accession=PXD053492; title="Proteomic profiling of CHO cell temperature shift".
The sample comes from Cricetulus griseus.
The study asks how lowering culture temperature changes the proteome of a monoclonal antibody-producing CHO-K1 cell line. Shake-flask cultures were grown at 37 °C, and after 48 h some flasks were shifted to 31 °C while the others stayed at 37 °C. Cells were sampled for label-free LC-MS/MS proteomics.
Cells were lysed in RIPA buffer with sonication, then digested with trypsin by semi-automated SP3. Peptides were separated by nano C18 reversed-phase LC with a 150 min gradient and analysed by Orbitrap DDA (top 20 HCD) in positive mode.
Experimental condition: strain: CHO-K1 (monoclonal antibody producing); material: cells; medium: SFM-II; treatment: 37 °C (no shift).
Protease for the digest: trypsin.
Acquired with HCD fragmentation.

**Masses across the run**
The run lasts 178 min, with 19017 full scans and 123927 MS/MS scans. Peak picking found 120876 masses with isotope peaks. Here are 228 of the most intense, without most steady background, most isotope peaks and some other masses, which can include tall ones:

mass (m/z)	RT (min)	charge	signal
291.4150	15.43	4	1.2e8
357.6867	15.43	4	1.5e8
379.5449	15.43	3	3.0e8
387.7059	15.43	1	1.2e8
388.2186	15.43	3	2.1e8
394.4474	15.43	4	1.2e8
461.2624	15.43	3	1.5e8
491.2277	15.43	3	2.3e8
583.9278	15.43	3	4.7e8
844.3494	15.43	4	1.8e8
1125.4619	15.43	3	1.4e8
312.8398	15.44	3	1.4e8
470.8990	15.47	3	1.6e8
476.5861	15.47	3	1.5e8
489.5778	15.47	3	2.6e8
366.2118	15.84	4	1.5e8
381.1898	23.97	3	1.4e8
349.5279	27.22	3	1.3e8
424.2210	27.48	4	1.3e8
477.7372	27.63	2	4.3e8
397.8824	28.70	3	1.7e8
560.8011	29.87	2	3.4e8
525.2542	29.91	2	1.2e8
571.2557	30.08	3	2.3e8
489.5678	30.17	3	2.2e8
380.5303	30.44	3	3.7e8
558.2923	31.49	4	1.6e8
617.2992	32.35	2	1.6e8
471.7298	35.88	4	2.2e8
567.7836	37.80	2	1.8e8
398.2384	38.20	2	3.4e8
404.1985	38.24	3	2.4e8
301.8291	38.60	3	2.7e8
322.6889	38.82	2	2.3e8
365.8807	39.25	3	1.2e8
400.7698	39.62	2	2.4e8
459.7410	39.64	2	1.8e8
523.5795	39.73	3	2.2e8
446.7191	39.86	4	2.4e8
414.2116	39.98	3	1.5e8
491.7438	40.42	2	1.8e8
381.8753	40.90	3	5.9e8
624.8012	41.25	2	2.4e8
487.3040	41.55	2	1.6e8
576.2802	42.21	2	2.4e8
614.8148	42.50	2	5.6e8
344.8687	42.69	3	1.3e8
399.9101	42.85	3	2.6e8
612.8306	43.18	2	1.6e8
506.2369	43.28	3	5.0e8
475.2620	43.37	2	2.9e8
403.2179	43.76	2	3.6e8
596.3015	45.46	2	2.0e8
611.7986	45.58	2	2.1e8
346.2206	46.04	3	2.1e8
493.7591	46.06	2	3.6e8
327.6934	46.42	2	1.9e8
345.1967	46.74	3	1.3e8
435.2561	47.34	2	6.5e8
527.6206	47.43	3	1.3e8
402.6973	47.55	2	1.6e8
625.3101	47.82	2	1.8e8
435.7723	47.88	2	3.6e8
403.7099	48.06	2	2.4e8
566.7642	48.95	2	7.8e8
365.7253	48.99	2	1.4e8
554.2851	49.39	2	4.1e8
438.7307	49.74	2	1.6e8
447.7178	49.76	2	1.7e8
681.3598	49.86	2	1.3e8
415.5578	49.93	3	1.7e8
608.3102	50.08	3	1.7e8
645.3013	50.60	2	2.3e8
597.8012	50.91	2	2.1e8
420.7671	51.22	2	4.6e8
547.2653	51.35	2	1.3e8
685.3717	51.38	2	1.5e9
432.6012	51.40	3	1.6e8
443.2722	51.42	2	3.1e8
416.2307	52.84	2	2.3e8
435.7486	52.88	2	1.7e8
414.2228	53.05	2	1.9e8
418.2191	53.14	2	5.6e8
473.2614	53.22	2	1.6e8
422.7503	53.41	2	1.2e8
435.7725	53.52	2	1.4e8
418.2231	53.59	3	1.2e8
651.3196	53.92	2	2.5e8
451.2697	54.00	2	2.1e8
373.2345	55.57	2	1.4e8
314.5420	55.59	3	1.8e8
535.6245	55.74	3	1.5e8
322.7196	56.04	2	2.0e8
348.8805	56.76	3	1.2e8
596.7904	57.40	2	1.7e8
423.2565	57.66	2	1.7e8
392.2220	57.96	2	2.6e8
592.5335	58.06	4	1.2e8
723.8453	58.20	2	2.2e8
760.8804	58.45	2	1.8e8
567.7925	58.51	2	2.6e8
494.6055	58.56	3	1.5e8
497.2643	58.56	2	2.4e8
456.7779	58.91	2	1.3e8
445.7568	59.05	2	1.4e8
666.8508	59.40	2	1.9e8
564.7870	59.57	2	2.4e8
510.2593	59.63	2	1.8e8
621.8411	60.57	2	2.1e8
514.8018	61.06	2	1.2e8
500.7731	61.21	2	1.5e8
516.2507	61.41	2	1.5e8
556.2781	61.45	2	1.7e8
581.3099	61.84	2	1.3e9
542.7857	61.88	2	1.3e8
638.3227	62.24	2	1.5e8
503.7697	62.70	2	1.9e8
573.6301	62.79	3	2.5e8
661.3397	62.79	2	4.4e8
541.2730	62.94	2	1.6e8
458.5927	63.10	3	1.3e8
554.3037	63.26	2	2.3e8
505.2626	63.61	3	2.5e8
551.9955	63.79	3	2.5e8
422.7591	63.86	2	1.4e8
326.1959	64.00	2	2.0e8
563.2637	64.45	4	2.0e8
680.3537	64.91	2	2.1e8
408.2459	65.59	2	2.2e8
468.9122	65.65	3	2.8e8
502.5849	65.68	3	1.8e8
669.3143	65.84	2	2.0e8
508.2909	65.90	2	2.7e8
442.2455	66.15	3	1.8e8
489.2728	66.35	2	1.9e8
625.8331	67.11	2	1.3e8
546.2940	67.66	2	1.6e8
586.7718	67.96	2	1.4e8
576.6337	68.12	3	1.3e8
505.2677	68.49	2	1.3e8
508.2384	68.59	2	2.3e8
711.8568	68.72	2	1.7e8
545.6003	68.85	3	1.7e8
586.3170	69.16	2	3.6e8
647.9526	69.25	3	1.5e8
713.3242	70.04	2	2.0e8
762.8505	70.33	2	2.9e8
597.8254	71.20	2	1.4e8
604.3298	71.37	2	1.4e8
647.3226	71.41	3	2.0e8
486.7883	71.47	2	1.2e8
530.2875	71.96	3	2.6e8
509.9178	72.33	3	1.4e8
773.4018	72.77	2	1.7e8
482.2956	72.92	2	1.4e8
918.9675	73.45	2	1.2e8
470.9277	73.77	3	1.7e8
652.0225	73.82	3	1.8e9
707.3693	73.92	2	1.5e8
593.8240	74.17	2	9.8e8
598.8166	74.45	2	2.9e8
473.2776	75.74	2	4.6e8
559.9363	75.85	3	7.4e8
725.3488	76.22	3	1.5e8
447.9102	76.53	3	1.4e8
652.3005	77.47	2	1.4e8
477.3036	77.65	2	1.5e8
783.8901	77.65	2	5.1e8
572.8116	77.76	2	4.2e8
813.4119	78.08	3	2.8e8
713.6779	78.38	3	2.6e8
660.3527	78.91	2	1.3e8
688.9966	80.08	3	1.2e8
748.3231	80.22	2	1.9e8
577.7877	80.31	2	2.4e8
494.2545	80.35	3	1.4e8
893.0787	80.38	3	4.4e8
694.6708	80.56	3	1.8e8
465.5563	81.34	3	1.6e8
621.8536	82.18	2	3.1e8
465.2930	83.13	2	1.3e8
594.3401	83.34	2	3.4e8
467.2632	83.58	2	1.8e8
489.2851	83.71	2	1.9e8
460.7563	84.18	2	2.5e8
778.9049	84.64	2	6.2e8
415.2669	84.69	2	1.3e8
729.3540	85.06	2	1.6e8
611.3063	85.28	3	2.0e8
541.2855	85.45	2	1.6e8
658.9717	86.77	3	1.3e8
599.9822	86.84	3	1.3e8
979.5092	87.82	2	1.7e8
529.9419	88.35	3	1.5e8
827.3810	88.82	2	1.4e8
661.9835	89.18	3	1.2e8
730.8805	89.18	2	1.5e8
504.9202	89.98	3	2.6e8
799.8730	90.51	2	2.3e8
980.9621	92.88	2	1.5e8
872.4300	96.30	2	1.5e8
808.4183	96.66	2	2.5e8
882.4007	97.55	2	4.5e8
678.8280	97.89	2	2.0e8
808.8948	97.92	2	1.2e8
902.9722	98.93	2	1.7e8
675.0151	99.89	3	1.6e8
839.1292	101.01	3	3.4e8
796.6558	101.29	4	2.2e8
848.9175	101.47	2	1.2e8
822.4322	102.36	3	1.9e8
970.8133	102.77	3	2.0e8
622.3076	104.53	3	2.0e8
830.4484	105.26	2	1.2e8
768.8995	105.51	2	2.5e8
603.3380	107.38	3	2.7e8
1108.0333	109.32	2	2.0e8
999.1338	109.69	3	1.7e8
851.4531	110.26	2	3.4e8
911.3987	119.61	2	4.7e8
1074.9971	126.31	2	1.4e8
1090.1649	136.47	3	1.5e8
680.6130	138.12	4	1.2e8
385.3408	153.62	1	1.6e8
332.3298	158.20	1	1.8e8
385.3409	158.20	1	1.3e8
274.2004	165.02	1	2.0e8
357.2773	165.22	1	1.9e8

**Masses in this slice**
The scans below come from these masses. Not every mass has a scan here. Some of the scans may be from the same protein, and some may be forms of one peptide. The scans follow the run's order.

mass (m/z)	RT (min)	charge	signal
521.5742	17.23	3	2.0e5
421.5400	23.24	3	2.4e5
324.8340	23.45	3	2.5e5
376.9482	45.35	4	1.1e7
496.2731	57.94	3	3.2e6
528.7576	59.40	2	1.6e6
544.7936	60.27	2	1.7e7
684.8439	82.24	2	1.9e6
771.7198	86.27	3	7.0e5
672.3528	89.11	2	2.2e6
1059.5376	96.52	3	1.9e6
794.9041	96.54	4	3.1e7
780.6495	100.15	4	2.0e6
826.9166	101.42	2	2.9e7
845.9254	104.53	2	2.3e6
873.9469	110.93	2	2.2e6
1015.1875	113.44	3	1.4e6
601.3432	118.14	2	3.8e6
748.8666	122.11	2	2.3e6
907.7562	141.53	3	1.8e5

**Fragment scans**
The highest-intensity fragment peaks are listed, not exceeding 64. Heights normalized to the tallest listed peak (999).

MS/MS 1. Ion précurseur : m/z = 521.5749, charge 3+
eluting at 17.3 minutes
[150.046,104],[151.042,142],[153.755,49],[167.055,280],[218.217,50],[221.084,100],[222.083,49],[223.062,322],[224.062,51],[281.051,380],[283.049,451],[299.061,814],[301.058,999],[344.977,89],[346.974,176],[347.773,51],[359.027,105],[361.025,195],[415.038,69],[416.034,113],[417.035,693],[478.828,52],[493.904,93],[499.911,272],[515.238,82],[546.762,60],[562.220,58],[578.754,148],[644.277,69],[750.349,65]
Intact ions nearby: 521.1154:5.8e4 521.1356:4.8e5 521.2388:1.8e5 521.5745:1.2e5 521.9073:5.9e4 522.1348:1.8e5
Assignment: QKEEEEQKEEEK (45%); alternatively RM(+15.99)EELHSQEMQK at M+1 (20%)
From: Uncharacterized protein (I79_019438, G3I7F1), if the peptide is right
Peak assignments, assuming the first: b4 515.238; b5 644.277

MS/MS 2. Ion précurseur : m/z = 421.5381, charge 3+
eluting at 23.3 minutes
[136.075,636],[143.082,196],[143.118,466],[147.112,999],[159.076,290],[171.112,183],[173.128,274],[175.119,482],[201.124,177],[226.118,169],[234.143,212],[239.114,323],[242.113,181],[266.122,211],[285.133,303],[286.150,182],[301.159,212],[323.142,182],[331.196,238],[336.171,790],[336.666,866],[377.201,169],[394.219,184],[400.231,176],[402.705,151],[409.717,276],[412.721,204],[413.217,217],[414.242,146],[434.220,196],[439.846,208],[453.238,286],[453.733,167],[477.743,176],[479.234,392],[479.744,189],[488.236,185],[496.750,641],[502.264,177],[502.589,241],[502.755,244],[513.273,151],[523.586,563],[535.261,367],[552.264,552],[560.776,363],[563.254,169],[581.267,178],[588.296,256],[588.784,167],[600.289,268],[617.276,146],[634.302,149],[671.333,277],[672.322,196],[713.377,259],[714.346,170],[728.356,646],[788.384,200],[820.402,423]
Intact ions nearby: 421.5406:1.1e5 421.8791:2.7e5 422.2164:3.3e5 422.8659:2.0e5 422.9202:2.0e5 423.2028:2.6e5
Assignment: SAFHSVQETEK (95%)
From: Cell division cycle-associated protein 2 isoform X1 (Cdca2, A0A9J7J9D0)
Peak assignments: y1 147.112; y3 377.201; y5 634.302; y7 820.402; y8 2+ 479.234; b2 159.076; y4-H2O 488.236; y5-NH3 617.276

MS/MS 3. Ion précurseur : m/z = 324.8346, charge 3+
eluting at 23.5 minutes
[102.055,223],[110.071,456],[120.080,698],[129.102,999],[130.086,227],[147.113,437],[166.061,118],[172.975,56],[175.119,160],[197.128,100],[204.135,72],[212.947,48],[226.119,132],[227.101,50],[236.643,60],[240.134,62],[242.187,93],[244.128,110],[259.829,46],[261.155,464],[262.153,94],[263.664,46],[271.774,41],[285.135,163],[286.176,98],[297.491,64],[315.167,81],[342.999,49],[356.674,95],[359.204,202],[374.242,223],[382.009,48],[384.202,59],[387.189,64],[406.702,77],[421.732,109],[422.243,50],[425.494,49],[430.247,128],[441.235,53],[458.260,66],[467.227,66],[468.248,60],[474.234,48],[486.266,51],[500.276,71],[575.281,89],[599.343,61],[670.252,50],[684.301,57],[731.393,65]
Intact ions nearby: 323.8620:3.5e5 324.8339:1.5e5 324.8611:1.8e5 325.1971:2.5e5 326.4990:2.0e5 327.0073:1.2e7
Assignment: FIHTDPSR (99%)
From: Neuron navigator 3 (A0A8C2MYA2)
Peak assignments: y1 175.119; y2 262.153; y3 359.204; y4 474.234; y5 575.281; y6 2+ 356.674; b2 261.155; IHTD internal 467.227; immonium H 110.071; immonium F 120.080
Likely co-fragmented peptide: LKEEVINK, charge 3, m/z 324.86; its peaks: y1 147.113; b2 242.187; y3 374.242; b4 500.276; b5 599.343; y6 731.393

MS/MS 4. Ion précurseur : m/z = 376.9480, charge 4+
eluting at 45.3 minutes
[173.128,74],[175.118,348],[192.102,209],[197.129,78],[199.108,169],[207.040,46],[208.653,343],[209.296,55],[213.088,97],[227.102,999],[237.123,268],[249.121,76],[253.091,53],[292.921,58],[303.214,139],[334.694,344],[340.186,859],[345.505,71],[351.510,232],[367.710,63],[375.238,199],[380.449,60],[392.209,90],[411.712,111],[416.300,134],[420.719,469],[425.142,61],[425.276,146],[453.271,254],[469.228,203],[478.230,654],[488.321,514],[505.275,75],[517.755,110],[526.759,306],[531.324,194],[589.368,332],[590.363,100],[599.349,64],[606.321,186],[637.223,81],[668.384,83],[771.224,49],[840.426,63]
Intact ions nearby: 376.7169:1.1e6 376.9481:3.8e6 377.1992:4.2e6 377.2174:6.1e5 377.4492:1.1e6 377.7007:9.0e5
Assignment: PEILPDGDHDLKR (99%)
From: Fructose-bisphosphate aldolase (Aldoa, A0A061IB69)
Peak assignments: y1 175.118; y2 303.214; y3 416.300; y3 2+ 208.653; y4 531.324; y5 668.384; y5 2+ 334.694; y6 2+ 392.209; y7 840.426; y7 2+ 420.719; y8 2+ 478.230; y9 2+ 526.759; y9 3+ 351.510; b2 227.102; b3 340.186; b4 453.271; y7-H2O 2+ 411.712; y8-H2O 2+ 469.228; y9-H2O 2+ 517.755; a2 199.108; a4 425.276; PD internal 213.088; DH internal 253.091; DGDH internal 425.142; PDGDHD internal 637.223

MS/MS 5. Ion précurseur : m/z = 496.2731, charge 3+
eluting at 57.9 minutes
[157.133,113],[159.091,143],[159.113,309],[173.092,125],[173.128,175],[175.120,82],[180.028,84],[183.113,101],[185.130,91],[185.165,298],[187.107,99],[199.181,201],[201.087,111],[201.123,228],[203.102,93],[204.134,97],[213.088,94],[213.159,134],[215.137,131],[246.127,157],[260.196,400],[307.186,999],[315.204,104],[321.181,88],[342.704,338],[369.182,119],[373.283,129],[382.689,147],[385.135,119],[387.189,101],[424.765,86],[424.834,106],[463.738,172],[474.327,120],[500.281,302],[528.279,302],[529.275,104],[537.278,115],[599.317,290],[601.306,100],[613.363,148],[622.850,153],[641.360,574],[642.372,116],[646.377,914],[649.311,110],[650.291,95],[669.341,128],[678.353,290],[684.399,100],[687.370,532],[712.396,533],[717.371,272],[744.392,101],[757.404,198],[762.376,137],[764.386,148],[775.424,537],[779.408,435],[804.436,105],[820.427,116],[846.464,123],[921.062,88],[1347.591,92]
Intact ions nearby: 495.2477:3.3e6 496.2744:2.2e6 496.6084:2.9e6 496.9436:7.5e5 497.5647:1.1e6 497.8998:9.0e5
Assignment: IERELAEGDTILK (99%)
From: ATP synthase F(0) complex subunit e, mitochondrial (Atp5me, G3HED9)
Peak assignments: y2 260.196; y3 373.283; y4 474.327; y6 646.377; y7 775.424; y8 846.464; y11 2+ 622.850; y12 2+ 687.370; b4 528.279; b5 641.360; b5 2+ 321.181; b6 712.396; y7-H2O 757.404; y12-H2O 2+ 678.353; a2 215.137; a4 500.281; a5 613.363; GDTI internal 387.189

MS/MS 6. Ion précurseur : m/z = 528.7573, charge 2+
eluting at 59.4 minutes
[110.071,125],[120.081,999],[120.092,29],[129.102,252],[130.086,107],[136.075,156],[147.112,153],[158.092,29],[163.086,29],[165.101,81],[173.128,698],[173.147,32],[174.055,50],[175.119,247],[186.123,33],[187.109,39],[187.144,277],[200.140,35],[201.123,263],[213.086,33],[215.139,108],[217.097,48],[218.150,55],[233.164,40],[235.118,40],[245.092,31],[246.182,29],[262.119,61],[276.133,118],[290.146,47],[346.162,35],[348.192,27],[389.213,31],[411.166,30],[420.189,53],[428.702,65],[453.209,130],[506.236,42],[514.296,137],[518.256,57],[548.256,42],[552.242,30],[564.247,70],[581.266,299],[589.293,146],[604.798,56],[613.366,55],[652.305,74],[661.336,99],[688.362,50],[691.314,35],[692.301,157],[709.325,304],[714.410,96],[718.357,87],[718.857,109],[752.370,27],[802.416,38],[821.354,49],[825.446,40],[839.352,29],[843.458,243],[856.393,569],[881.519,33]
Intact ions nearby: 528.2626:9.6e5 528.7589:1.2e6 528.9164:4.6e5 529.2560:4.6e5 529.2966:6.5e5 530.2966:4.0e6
Assignment: SLFQQYDR (99%)
From: Peflin (Pef1, A0A9J7FEH8)
Peak assignments: y1 175.119; y2 290.146; y3 453.209; y4 581.266; y5 709.325; y6 856.393; y6 2+ 428.702; b2 201.123; b3 348.192; y1-NH3 158.092; y5-H2O 691.314; y5-NH3 692.301; y5-H2O 2+ 346.162; y6-NH3 2+ 420.189; a2 173.128; FQ internal 276.133; immonium F 120.081; immonium Y 136.075
Likely co-fragmented peptide: DHASIQMNVAEVDR, charge 3, m/z 528.92; its peaks: y3 389.213; y4 518.256; y5 589.293; b6 652.305; y6 688.362

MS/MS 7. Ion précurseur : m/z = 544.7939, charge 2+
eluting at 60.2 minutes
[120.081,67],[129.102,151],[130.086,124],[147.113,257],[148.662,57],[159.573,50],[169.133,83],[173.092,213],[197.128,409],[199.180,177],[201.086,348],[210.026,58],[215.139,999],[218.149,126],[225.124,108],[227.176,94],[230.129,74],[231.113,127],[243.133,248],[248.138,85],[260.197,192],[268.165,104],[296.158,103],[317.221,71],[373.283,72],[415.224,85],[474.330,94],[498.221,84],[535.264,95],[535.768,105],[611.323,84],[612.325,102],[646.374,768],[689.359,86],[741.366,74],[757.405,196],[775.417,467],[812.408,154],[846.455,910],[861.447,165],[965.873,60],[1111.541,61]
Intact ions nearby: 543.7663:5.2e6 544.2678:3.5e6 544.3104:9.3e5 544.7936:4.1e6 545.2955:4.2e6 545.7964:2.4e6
Compared with scan 5, this peptide measures about 398.22 Da lighter. Recurring here: scan 5's y2, y3, y4, y6, y7 and y8. Moved by the same mass: that scan's b5 to 243.133 (b2 here).
Assignment: ELAEGDTILK (99%)
From: ATP synthase F(0) complex subunit e, mitochondrial (Atp5me, G3HED9)
Peak assignments: y1 147.113; y2 260.197; y3 373.283; y4 474.330; y6 646.374; y7 775.417; y8 846.455; b2 243.133; y1-H2O 129.102; y1-NH3 130.086; y7-H2O 757.405; b2-H2O 225.124; b3-H2O 296.158; a2 215.139; AE-CO internal 173.092; IL-CO internal 199.180; AE internal 201.086; IL internal 227.176

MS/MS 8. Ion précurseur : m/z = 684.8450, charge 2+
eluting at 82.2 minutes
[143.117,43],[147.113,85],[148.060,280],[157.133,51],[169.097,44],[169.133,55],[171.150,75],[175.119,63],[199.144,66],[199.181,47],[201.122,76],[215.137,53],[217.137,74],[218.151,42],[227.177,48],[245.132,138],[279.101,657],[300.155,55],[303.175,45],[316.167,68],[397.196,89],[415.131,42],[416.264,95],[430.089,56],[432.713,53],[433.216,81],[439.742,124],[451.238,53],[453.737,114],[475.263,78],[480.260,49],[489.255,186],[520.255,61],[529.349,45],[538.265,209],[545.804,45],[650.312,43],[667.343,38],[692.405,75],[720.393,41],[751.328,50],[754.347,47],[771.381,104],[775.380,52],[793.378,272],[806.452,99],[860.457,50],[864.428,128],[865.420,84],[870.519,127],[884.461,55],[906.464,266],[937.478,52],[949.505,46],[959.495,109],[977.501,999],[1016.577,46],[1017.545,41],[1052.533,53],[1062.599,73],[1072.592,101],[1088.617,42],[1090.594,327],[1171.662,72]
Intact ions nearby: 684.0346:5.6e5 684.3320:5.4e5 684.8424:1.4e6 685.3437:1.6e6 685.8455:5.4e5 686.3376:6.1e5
Assignment: IGEHTPSALAIME (99%)
From: Fructose-bisphosphate aldolase (Aldoa, A0A061IB69)
Peak assignments: y1 148.060; y2 279.101; b3 300.155; b5 538.265; b8 793.378; b8 2+ 397.196; b9 906.464; b9 2+ 453.737; b10 977.501; b10 2+ 489.255; b11 1090.594; b11 2+ 545.804; b5-H2O 520.255; b8-H2O 775.380; b10-H2O 959.495; b11-H2O 1072.592; a2 143.117; a10 949.505; a11 1062.599; IM-CO internal 217.137; IM internal 245.132; AIM internal 316.167

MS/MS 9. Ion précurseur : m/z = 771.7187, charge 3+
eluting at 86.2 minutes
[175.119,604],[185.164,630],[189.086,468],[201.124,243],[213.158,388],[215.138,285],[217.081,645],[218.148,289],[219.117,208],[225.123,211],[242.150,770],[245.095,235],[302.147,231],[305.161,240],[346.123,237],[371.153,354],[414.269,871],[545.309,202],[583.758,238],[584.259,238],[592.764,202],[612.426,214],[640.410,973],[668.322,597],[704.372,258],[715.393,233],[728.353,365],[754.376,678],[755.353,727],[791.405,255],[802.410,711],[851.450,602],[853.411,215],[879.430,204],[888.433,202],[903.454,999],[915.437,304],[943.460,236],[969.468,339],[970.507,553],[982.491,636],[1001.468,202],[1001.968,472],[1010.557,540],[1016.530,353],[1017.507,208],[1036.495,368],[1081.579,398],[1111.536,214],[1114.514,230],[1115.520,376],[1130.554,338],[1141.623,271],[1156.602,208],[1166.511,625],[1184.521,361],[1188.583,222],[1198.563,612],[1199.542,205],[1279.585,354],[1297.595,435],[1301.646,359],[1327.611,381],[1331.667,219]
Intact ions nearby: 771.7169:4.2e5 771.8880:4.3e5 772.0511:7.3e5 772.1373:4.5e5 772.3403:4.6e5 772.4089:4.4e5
Assignment: VIEGHSMVDESLITGEAMPVAK (90%)
From: Copper-transporting ATPase 1 (Atp7a, A0A9J7JSW6)
Peak assignments: y2 218.148; y4 414.269; y5 545.309; y8 802.410; y9 903.454; y10 1016.530; b2 213.158; b8 853.411; b11 1184.521; b11 2+ 592.764; b12 1297.595; y2-NH3 201.124; y7-NH3 728.353; b11-H2O 1166.511; b11-H2O 2+ 583.758; b12-H2O 1279.585; a2 185.164; b11-H2O 2+ isotope 584.259

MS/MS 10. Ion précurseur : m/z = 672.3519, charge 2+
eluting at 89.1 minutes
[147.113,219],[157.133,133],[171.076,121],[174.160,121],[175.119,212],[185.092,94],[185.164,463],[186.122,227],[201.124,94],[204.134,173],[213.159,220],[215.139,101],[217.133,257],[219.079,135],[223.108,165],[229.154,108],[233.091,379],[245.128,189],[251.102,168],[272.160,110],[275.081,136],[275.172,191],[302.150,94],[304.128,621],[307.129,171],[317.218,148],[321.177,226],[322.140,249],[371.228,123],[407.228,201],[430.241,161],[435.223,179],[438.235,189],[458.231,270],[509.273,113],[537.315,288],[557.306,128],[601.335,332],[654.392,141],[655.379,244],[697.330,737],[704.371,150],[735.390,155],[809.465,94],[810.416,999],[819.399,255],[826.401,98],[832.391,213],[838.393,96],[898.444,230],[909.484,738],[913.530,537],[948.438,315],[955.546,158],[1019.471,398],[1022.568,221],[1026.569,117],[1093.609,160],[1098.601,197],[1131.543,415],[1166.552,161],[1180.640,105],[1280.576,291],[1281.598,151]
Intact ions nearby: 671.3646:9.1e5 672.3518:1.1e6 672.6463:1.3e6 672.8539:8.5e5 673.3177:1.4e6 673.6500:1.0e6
Assignment: YSALVLGMAYGAK (99%)
From: ATP synthase F(0) complex subunit e, mitochondrial (Atp5me, G3HED9)
Peak assignments: y1 147.113; y3 275.172; y4 438.235; y5 509.273; y7 697.330; y8 810.416; y9 909.484; y10 1022.568; y11 1093.609; y12 1180.640; b2 251.102; b3 322.140; b4 435.223; y2-NH3 201.124; b2-H2O 233.091; b3-H2O 304.128; a2 223.108; a4 407.228; SAL internal 272.160; SALV internal 371.228

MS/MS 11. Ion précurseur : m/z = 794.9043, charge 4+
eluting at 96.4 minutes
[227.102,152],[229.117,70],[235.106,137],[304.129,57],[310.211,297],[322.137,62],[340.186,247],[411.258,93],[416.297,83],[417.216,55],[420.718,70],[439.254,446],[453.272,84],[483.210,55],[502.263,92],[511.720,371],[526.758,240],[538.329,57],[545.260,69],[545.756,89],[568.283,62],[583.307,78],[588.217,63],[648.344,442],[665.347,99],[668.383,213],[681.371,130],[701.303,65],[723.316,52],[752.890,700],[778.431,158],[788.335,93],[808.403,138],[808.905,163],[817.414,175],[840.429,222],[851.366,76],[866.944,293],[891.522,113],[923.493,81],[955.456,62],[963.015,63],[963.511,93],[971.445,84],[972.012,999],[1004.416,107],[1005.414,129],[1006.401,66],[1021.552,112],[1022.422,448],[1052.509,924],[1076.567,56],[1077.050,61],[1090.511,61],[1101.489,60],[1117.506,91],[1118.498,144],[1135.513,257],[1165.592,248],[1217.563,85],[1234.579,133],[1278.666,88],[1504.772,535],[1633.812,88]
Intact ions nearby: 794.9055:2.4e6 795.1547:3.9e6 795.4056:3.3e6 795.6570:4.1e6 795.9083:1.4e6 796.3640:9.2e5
Compared with scan 4, this peptide measures about 1671.83 Da heavier. Recurring here: scan 4's y3, y5, y7, y7 2+ and y9 2+.
Assignment: YASIC(+57.02)QQNGIVPIVEPEILPDGDHDLKR (99%)
From: Fructose-bisphosphate aldolase (Aldoa, A0A061IB69)
Peak assignments: y3 416.297; y5 668.383; y7 840.429; y7 2+ 420.718; y8 955.456; y9 1052.509; y9 2+ 526.758; y10 1165.592; y10 2+ 583.307; y11 1278.666; y13 1504.772; y13 2+ 752.890; y13 3+ 502.263; y14 1633.812; y14 2+ 817.414; y15 2+ 866.944; y16 2+ 923.493; y17 2+ 972.012; y17 3+ 648.344; y18 2+ 1021.552; y18 3+ 681.371; b2 235.106; b3 322.137; b6 723.316; b7 851.366; b9 1022.422; b10 1135.513; b11 1234.579; y14-H2O 2+ 808.403; y14-NH3 2+ 808.905; y17-H2O 2+ 963.015; y17-NH3 2+ 963.511; b3-H2O 304.129; b4-H2O 417.216; b9-H2O 1004.416; b9-NH3 1005.414; b10-H2O 1117.506; b10-NH3 1118.498; b11-NH3 1217.563; EP internal 227.102; VE internal 229.117; IVP internal 310.211; PEI internal 340.186; PIVE internal 439.254; PEIL internal 453.272; PIVEPE internal 665.347

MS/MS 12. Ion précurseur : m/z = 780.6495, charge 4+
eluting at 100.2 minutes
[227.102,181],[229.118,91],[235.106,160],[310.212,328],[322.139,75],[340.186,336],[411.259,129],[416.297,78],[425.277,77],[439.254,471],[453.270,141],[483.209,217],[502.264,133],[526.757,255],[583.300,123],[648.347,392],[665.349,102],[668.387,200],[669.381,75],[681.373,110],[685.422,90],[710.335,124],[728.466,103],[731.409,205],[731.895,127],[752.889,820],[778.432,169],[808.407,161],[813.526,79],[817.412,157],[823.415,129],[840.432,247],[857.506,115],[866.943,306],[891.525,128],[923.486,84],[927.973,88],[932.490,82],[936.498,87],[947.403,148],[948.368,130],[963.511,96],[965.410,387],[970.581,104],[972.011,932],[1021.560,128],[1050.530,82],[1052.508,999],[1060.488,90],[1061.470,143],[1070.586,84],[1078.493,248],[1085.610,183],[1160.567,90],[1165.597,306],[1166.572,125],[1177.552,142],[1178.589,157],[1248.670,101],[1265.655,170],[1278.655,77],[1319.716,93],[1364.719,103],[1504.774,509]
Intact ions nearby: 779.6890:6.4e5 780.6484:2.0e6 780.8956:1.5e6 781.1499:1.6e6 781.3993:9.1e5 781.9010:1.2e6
Compared with scan 11, this peptide measures about 57.02 Da lighter. Recurring here: scan 11's y13 3+, y14 2+, y15 2+, y16 2+, y17 2+, y17 3+, y18 2+ and y18 3+. Shifted by that mass: that scan's b9 to 965.410, b10 to 1078.493, b11 to 1177.552.
Assignment: YASICQQNGIVPIVEPEILPDGDHDLKR (99%)
From: Fructose-bisphosphate aldolase (Aldoa, A0A061IB69)
Peak assignments: y3 416.297; y5 668.387; y7 840.432; y9 1052.508; y9 2+ 526.757; y10 1165.597; y10 2+ 583.300; y13 1504.774; y13 2+ 752.889; y13 3+ 502.264; y14 2+ 817.412; y15 2+ 866.943; y16 2+ 923.486; y17 2+ 972.011; y17 3+ 648.347; y18 2+ 1021.560; y18 3+ 681.373; b2 235.106; b3 322.139; b9 965.410; b10 1078.493; b11 1177.552; y7-NH3 823.415; y14-H2O 2+ 808.407; y17-NH3 2+ 963.511; b9-H2O 947.403; b10-H2O 1060.488; b10-NH3 1061.470; EP internal 227.102; VE internal 229.118; IVP internal 310.212; PEI internal 340.186; PIVE internal 439.254; PEIL internal 453.270; PIVEPE internal 665.349

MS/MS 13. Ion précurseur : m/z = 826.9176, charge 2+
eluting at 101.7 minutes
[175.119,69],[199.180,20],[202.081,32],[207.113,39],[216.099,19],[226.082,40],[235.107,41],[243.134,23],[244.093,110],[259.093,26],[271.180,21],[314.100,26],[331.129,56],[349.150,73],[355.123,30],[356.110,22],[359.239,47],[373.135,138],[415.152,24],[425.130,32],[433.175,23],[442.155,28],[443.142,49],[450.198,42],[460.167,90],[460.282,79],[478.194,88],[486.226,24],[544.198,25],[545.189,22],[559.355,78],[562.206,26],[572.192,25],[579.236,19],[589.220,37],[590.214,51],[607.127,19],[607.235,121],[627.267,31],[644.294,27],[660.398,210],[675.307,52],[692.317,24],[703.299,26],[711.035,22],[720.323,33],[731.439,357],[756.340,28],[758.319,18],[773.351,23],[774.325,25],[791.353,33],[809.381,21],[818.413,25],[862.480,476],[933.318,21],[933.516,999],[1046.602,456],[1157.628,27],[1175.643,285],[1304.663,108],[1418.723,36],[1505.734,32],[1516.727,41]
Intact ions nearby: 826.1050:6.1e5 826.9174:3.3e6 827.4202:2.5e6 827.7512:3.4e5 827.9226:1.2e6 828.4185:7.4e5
Assignment: FSNEEIAMATVTALR (99%)
From: Fructose-bisphosphate aldolase (Aldoa, A0A061IB69)
Peak assignments: y1 175.119; y3 359.239; y4 460.282; y5 559.355; y6 660.398; y7 731.439; y8 862.480; y9 933.516; y10 1046.602; y11 1175.643; y13 1418.723; b2 235.107; b3 349.150; b4 478.194; b5 607.235; b6 720.323; b7 791.353; y11-H2O 1157.628; b5-H2O 589.220; b5-NH3 590.214; b6-NH3 703.299; b7-H2O 773.351; b7-NH3 774.325; a2 207.113; a4 450.198; a5 579.236; precursor-NH3 2+ 818.413; SN internal 202.081; NE-CO internal 216.099; NE-H2O internal 226.082; EI internal 243.134; NE internal 244.093; EE internal 259.093; NEE-H2O internal 355.123; NEE internal 373.135; SNEE internal 460.167

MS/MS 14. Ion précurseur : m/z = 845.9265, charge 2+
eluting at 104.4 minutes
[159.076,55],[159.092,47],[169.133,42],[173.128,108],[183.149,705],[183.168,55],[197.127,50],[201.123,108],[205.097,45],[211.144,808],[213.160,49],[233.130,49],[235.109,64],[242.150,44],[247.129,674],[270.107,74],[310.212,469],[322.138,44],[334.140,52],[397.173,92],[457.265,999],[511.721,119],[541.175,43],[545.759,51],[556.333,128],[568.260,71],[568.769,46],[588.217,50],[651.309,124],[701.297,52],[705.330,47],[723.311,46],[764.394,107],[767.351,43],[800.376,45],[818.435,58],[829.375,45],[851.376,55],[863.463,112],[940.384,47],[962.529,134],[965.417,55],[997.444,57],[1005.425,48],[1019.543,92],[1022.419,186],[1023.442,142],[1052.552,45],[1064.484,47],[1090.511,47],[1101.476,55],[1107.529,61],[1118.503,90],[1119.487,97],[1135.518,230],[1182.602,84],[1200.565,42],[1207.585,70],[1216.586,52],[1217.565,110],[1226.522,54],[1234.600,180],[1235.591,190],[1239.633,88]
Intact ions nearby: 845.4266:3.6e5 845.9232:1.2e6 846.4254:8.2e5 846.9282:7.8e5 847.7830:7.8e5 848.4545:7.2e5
Compared with scan 11, this peptide measures about 1485.75 Da lighter. Shared peaks include scan 11's b2, b3, b6, b7, b9, b10 and b11.
Assignment: YASIC(+57.02)QQNGIVPIVE (90%); alternatively YASIC(+57.02)QQNGLVPIVE (10%)
From: Fructose-bisphosphate aldolase (Aldoa, A0A061IB69)
Peak assignments, assuming the first: y2 247.129; y4 457.265; y5 556.333; b2 235.109; b3 322.138; b6 723.311; b7 851.376; b8 965.417; b9 1022.419; b10 1135.518; b11 1234.600; b9-NH3 1005.425; b10-NH3 1118.503; b11-H2O 1216.586; b11-NH3 1217.565; a10 1107.529; IVP internal 310.212

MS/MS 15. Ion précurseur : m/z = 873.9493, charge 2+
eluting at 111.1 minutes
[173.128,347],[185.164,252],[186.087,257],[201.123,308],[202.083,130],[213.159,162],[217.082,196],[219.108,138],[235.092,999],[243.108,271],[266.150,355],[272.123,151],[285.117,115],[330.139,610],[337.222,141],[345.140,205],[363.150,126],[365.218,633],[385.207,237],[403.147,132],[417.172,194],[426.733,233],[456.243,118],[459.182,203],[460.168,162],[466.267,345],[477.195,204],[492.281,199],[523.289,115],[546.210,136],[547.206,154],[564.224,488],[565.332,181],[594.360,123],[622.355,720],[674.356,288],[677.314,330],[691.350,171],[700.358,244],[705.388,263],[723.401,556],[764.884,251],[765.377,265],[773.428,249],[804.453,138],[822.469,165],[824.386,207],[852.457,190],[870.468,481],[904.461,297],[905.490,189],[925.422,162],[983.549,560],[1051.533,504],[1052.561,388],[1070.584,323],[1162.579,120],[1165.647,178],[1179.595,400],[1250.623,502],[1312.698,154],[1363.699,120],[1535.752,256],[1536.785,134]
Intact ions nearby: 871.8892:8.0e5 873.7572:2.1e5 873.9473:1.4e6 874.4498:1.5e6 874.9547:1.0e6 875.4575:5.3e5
Assignment: TVPPAVTGVTFLSGGQSE (99%)
From: Fructose-bisphosphate aldolase (Aldoa, A0A061IB69)
Peak assignments: y2 235.092; y3 363.150; y5 477.195; y6 564.224; y7 677.314; y9 925.422; b2 201.123; b5 466.267; b6 565.332; b8 723.401; b9 822.469; b11 1070.584; y2-H2O 217.082; y3-H2O 345.140; y4-NH3 403.147; y5-H2O 459.182; y5-NH3 460.168; y6-H2O 546.210; b8-H2O 705.388; b9-H2O 804.453; a2 173.128; SGG internal 202.083; GGQ internal 243.108; PPA internal 266.150; SGGQ internal 330.139; VPPA internal 365.218; PPAVTG internal 523.289

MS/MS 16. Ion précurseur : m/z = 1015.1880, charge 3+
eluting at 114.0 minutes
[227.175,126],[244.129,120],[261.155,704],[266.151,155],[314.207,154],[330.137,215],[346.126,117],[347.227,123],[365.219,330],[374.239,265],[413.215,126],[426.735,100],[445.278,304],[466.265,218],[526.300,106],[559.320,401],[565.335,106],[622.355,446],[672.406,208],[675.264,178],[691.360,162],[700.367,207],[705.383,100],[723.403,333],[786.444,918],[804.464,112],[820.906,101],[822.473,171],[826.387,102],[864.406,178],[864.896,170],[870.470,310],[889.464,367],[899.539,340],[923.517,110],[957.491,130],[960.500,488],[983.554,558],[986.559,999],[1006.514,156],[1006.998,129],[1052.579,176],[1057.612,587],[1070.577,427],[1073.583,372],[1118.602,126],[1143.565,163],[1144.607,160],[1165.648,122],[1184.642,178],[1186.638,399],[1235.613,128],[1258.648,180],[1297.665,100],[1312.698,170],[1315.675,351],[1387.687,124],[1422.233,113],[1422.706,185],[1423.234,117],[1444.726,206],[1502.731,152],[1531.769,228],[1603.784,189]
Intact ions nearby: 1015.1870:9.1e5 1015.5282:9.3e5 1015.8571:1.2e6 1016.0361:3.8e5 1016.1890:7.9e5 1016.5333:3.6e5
Compared with scan 15, this peptide measures about 1296.66 Da heavier. Recurring here: that scan's b5, b6, b8, b9 and b11. Shifted by that mass: scan 15's y2 to 1531.769 (y14 here).
Assignment: TVPPAVTGVTFLSGGQSEEEASINLNAINK (99%)
From: Fructose-bisphosphate aldolase (Aldoa, A0A061IB69)
Peak assignments: y2 261.155; y3 374.239; y4 445.278; y5 559.320; y6 672.406; y7 786.444; y8 899.539; y9 986.559; y10 1057.612; y11 1186.638; y12 1315.675; y13 1444.726; y14 1531.769; y28 2+ 1422.233; b5 466.265; b6 565.335; b8 723.403; b9 822.473; b10 923.517; b11 1070.577; y2-NH3 244.129; y12-H2O 1297.665; b8-H2O 705.383; b9-H2O 804.464; b11-H2O 1052.579; b12-H2O 1165.648; PPA internal 266.151; SEE internal 346.126; VPPA internal 365.219; NLNA internal 413.215

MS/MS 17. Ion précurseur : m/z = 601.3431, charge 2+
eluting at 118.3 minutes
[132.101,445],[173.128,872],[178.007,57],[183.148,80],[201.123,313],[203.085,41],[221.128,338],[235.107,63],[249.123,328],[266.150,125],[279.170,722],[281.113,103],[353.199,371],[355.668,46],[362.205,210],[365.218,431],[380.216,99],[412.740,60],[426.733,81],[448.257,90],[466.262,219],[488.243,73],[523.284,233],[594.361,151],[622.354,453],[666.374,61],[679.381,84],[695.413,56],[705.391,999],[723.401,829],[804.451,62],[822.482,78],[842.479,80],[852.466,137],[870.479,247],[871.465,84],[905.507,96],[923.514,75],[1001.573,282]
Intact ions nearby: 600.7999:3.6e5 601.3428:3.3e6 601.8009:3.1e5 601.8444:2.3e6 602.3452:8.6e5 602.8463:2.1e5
Against scan 15, this peptide measures about 545.21 Da lighter. Shared peaks include scan 15's b2, b5 and b8. Moved by the same mass: that scan's y7 to 132.101 (y1 here), y9 to 380.216 (y3 here).
Assignment: TVPPAVTGVTFL (99%)
From: Fructose-bisphosphate aldolase (Aldoa, A0A061IB69)
Peak assignments: y1 132.101; y2 279.170; y3 380.216; y10 1001.573; b2 201.123; b5 466.262; b7 666.374; b8 723.401; b10 923.514; y3-H2O 362.205; b5-H2O 448.257; b8-H2O 705.391; b9-H2O 804.451; b10-H2O 905.507; a2 173.128; TF-CO internal 221.128; TF internal 249.123; PPA internal 266.150; VPPA internal 365.218; PPAVTG internal 523.284

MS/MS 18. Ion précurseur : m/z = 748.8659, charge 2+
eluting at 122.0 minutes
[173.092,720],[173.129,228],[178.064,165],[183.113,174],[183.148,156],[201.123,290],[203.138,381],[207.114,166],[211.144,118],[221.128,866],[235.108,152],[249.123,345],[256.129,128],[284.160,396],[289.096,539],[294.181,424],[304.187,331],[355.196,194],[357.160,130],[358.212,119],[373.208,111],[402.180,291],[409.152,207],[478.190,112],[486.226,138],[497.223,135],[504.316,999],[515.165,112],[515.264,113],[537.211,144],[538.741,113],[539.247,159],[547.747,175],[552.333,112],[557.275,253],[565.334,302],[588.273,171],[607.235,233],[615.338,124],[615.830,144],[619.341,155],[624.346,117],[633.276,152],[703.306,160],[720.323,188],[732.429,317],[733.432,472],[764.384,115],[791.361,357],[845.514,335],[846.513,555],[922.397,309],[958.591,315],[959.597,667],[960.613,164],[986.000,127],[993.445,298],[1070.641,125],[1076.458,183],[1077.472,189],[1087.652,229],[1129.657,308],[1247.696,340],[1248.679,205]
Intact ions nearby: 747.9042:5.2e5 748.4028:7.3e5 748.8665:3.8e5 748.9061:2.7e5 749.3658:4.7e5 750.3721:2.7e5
Compared with scan 13, the neutral mass is about 156.10 Da lighter. Recurring here: that scan's b2, b4, b5, b6 and b7. Shifted by that mass: that scan's y3 to 203.138 (y2 here), y4 to 304.187 (y3 here).
Assignment: FSNEEIAMATVTAL (99%)
From: Fructose-bisphosphate aldolase (Aldoa, A0A061IB69)
Peak assignments: y2 203.138; y3 304.187; b2 235.108; b4 478.190; b5 607.235; b6 720.323; b7 791.361; b8 922.397; b9 993.445; b6-NH3 703.306; b10-H2O 1076.458; b10-NH3 1077.472; a2 207.114

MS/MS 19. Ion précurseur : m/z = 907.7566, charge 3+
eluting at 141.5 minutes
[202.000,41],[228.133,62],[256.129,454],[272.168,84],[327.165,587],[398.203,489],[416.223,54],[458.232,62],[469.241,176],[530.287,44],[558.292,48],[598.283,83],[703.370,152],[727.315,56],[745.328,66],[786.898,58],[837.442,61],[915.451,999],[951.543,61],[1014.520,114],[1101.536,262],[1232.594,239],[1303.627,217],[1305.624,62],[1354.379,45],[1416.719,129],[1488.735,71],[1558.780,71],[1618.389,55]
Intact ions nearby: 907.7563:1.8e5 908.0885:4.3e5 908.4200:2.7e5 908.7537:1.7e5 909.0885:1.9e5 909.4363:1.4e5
Assignment: (+42.01)-AAAAAAEESMSMAALAMSVPDSTVGSPR (99%)
From: M-phase phosphoprotein 8 (I79_008513, G3HDG7)
Peak assignments: y2 272.168; y4 416.223; y7 703.370; y9 915.451; y9 2+ 458.232; y10 1014.520; y12 1232.594; y13 1303.627; y14 1416.719; y16 1558.780; b3 256.129; b4 327.165; b5 398.203; b6 469.241; b7 598.283; b8 727.315; a3 228.133

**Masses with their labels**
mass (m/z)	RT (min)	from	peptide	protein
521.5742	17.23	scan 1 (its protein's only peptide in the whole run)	QKEEEEQKEEEK (only a guess)	Uncharacterized protein (G3I7F1), if the peptide is right (rests on one peptide)
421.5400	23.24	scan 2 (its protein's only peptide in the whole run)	SAFHSVQETEK	Cdca2 (rests on one peptide)
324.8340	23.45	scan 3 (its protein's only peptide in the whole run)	FIHTDPSR	Neuron navigator 3 (A0A8C2MYA2) (rests on one peptide)
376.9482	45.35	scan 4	PEILPDGDHDLKR	Aldoa
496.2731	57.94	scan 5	IERELAEGDTILK	Atp5me
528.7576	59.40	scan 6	SLFQQYDR	Pef1
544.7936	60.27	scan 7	ELAEGDTILK	Atp5me
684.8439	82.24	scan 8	IGEHTPSALAIME	Aldoa
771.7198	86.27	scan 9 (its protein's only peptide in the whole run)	VIEGHSMVDESLITGEAMPVAK	Atp7a (rests on one peptide)
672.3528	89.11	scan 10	YSALVLGMAYGAK	Atp5me
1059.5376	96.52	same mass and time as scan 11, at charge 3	YASIC(+57.02)QQNGIVPIVEPEILPDGDHDLKR	Aldoa
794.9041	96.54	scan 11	YASIC(+57.02)QQNGIVPIVEPEILPDGDHDLKR	Aldoa
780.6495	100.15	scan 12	YASICQQNGIVPIVEPEILPDGDHDLKR	Aldoa
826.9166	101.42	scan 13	FSNEEIAMATVTALR	Aldoa
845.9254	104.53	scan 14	YASIC(+57.02)QQNGIVPIVE	Aldoa
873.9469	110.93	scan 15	TVPPAVTGVTFLSGGQSE	Aldoa
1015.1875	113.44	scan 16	TVPPAVTGVTFLSGGQSEEEASINLNAINK	Aldoa
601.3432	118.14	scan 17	TVPPAVTGVTFL	Aldoa
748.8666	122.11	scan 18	FSNEEIAMATVTAL	Aldoa
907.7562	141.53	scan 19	(+42.01)-AAAAAAEESMSMAALAMSVPDSTVGSPR	M-phase phosphoprotein 8 (G3HDG7)

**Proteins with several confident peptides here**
- Scans 4, 8, 11, 12, 13, 14, 15, 16, 17 and 18: 9 peptides of Fructose-bisphosphate aldolase (Aldoa, A0A061IB69). These scans cover residues 208-220, 228-255, 298-312 and 314-343 of its 418 residues.
- Scans 5, 7 and 10: 3 peptides of ATP synthase F(0) complex subunit e, mitochondrial (Atp5me, G3HED9). These scans cover residues 16-28 and 57-69 of its 69 residues.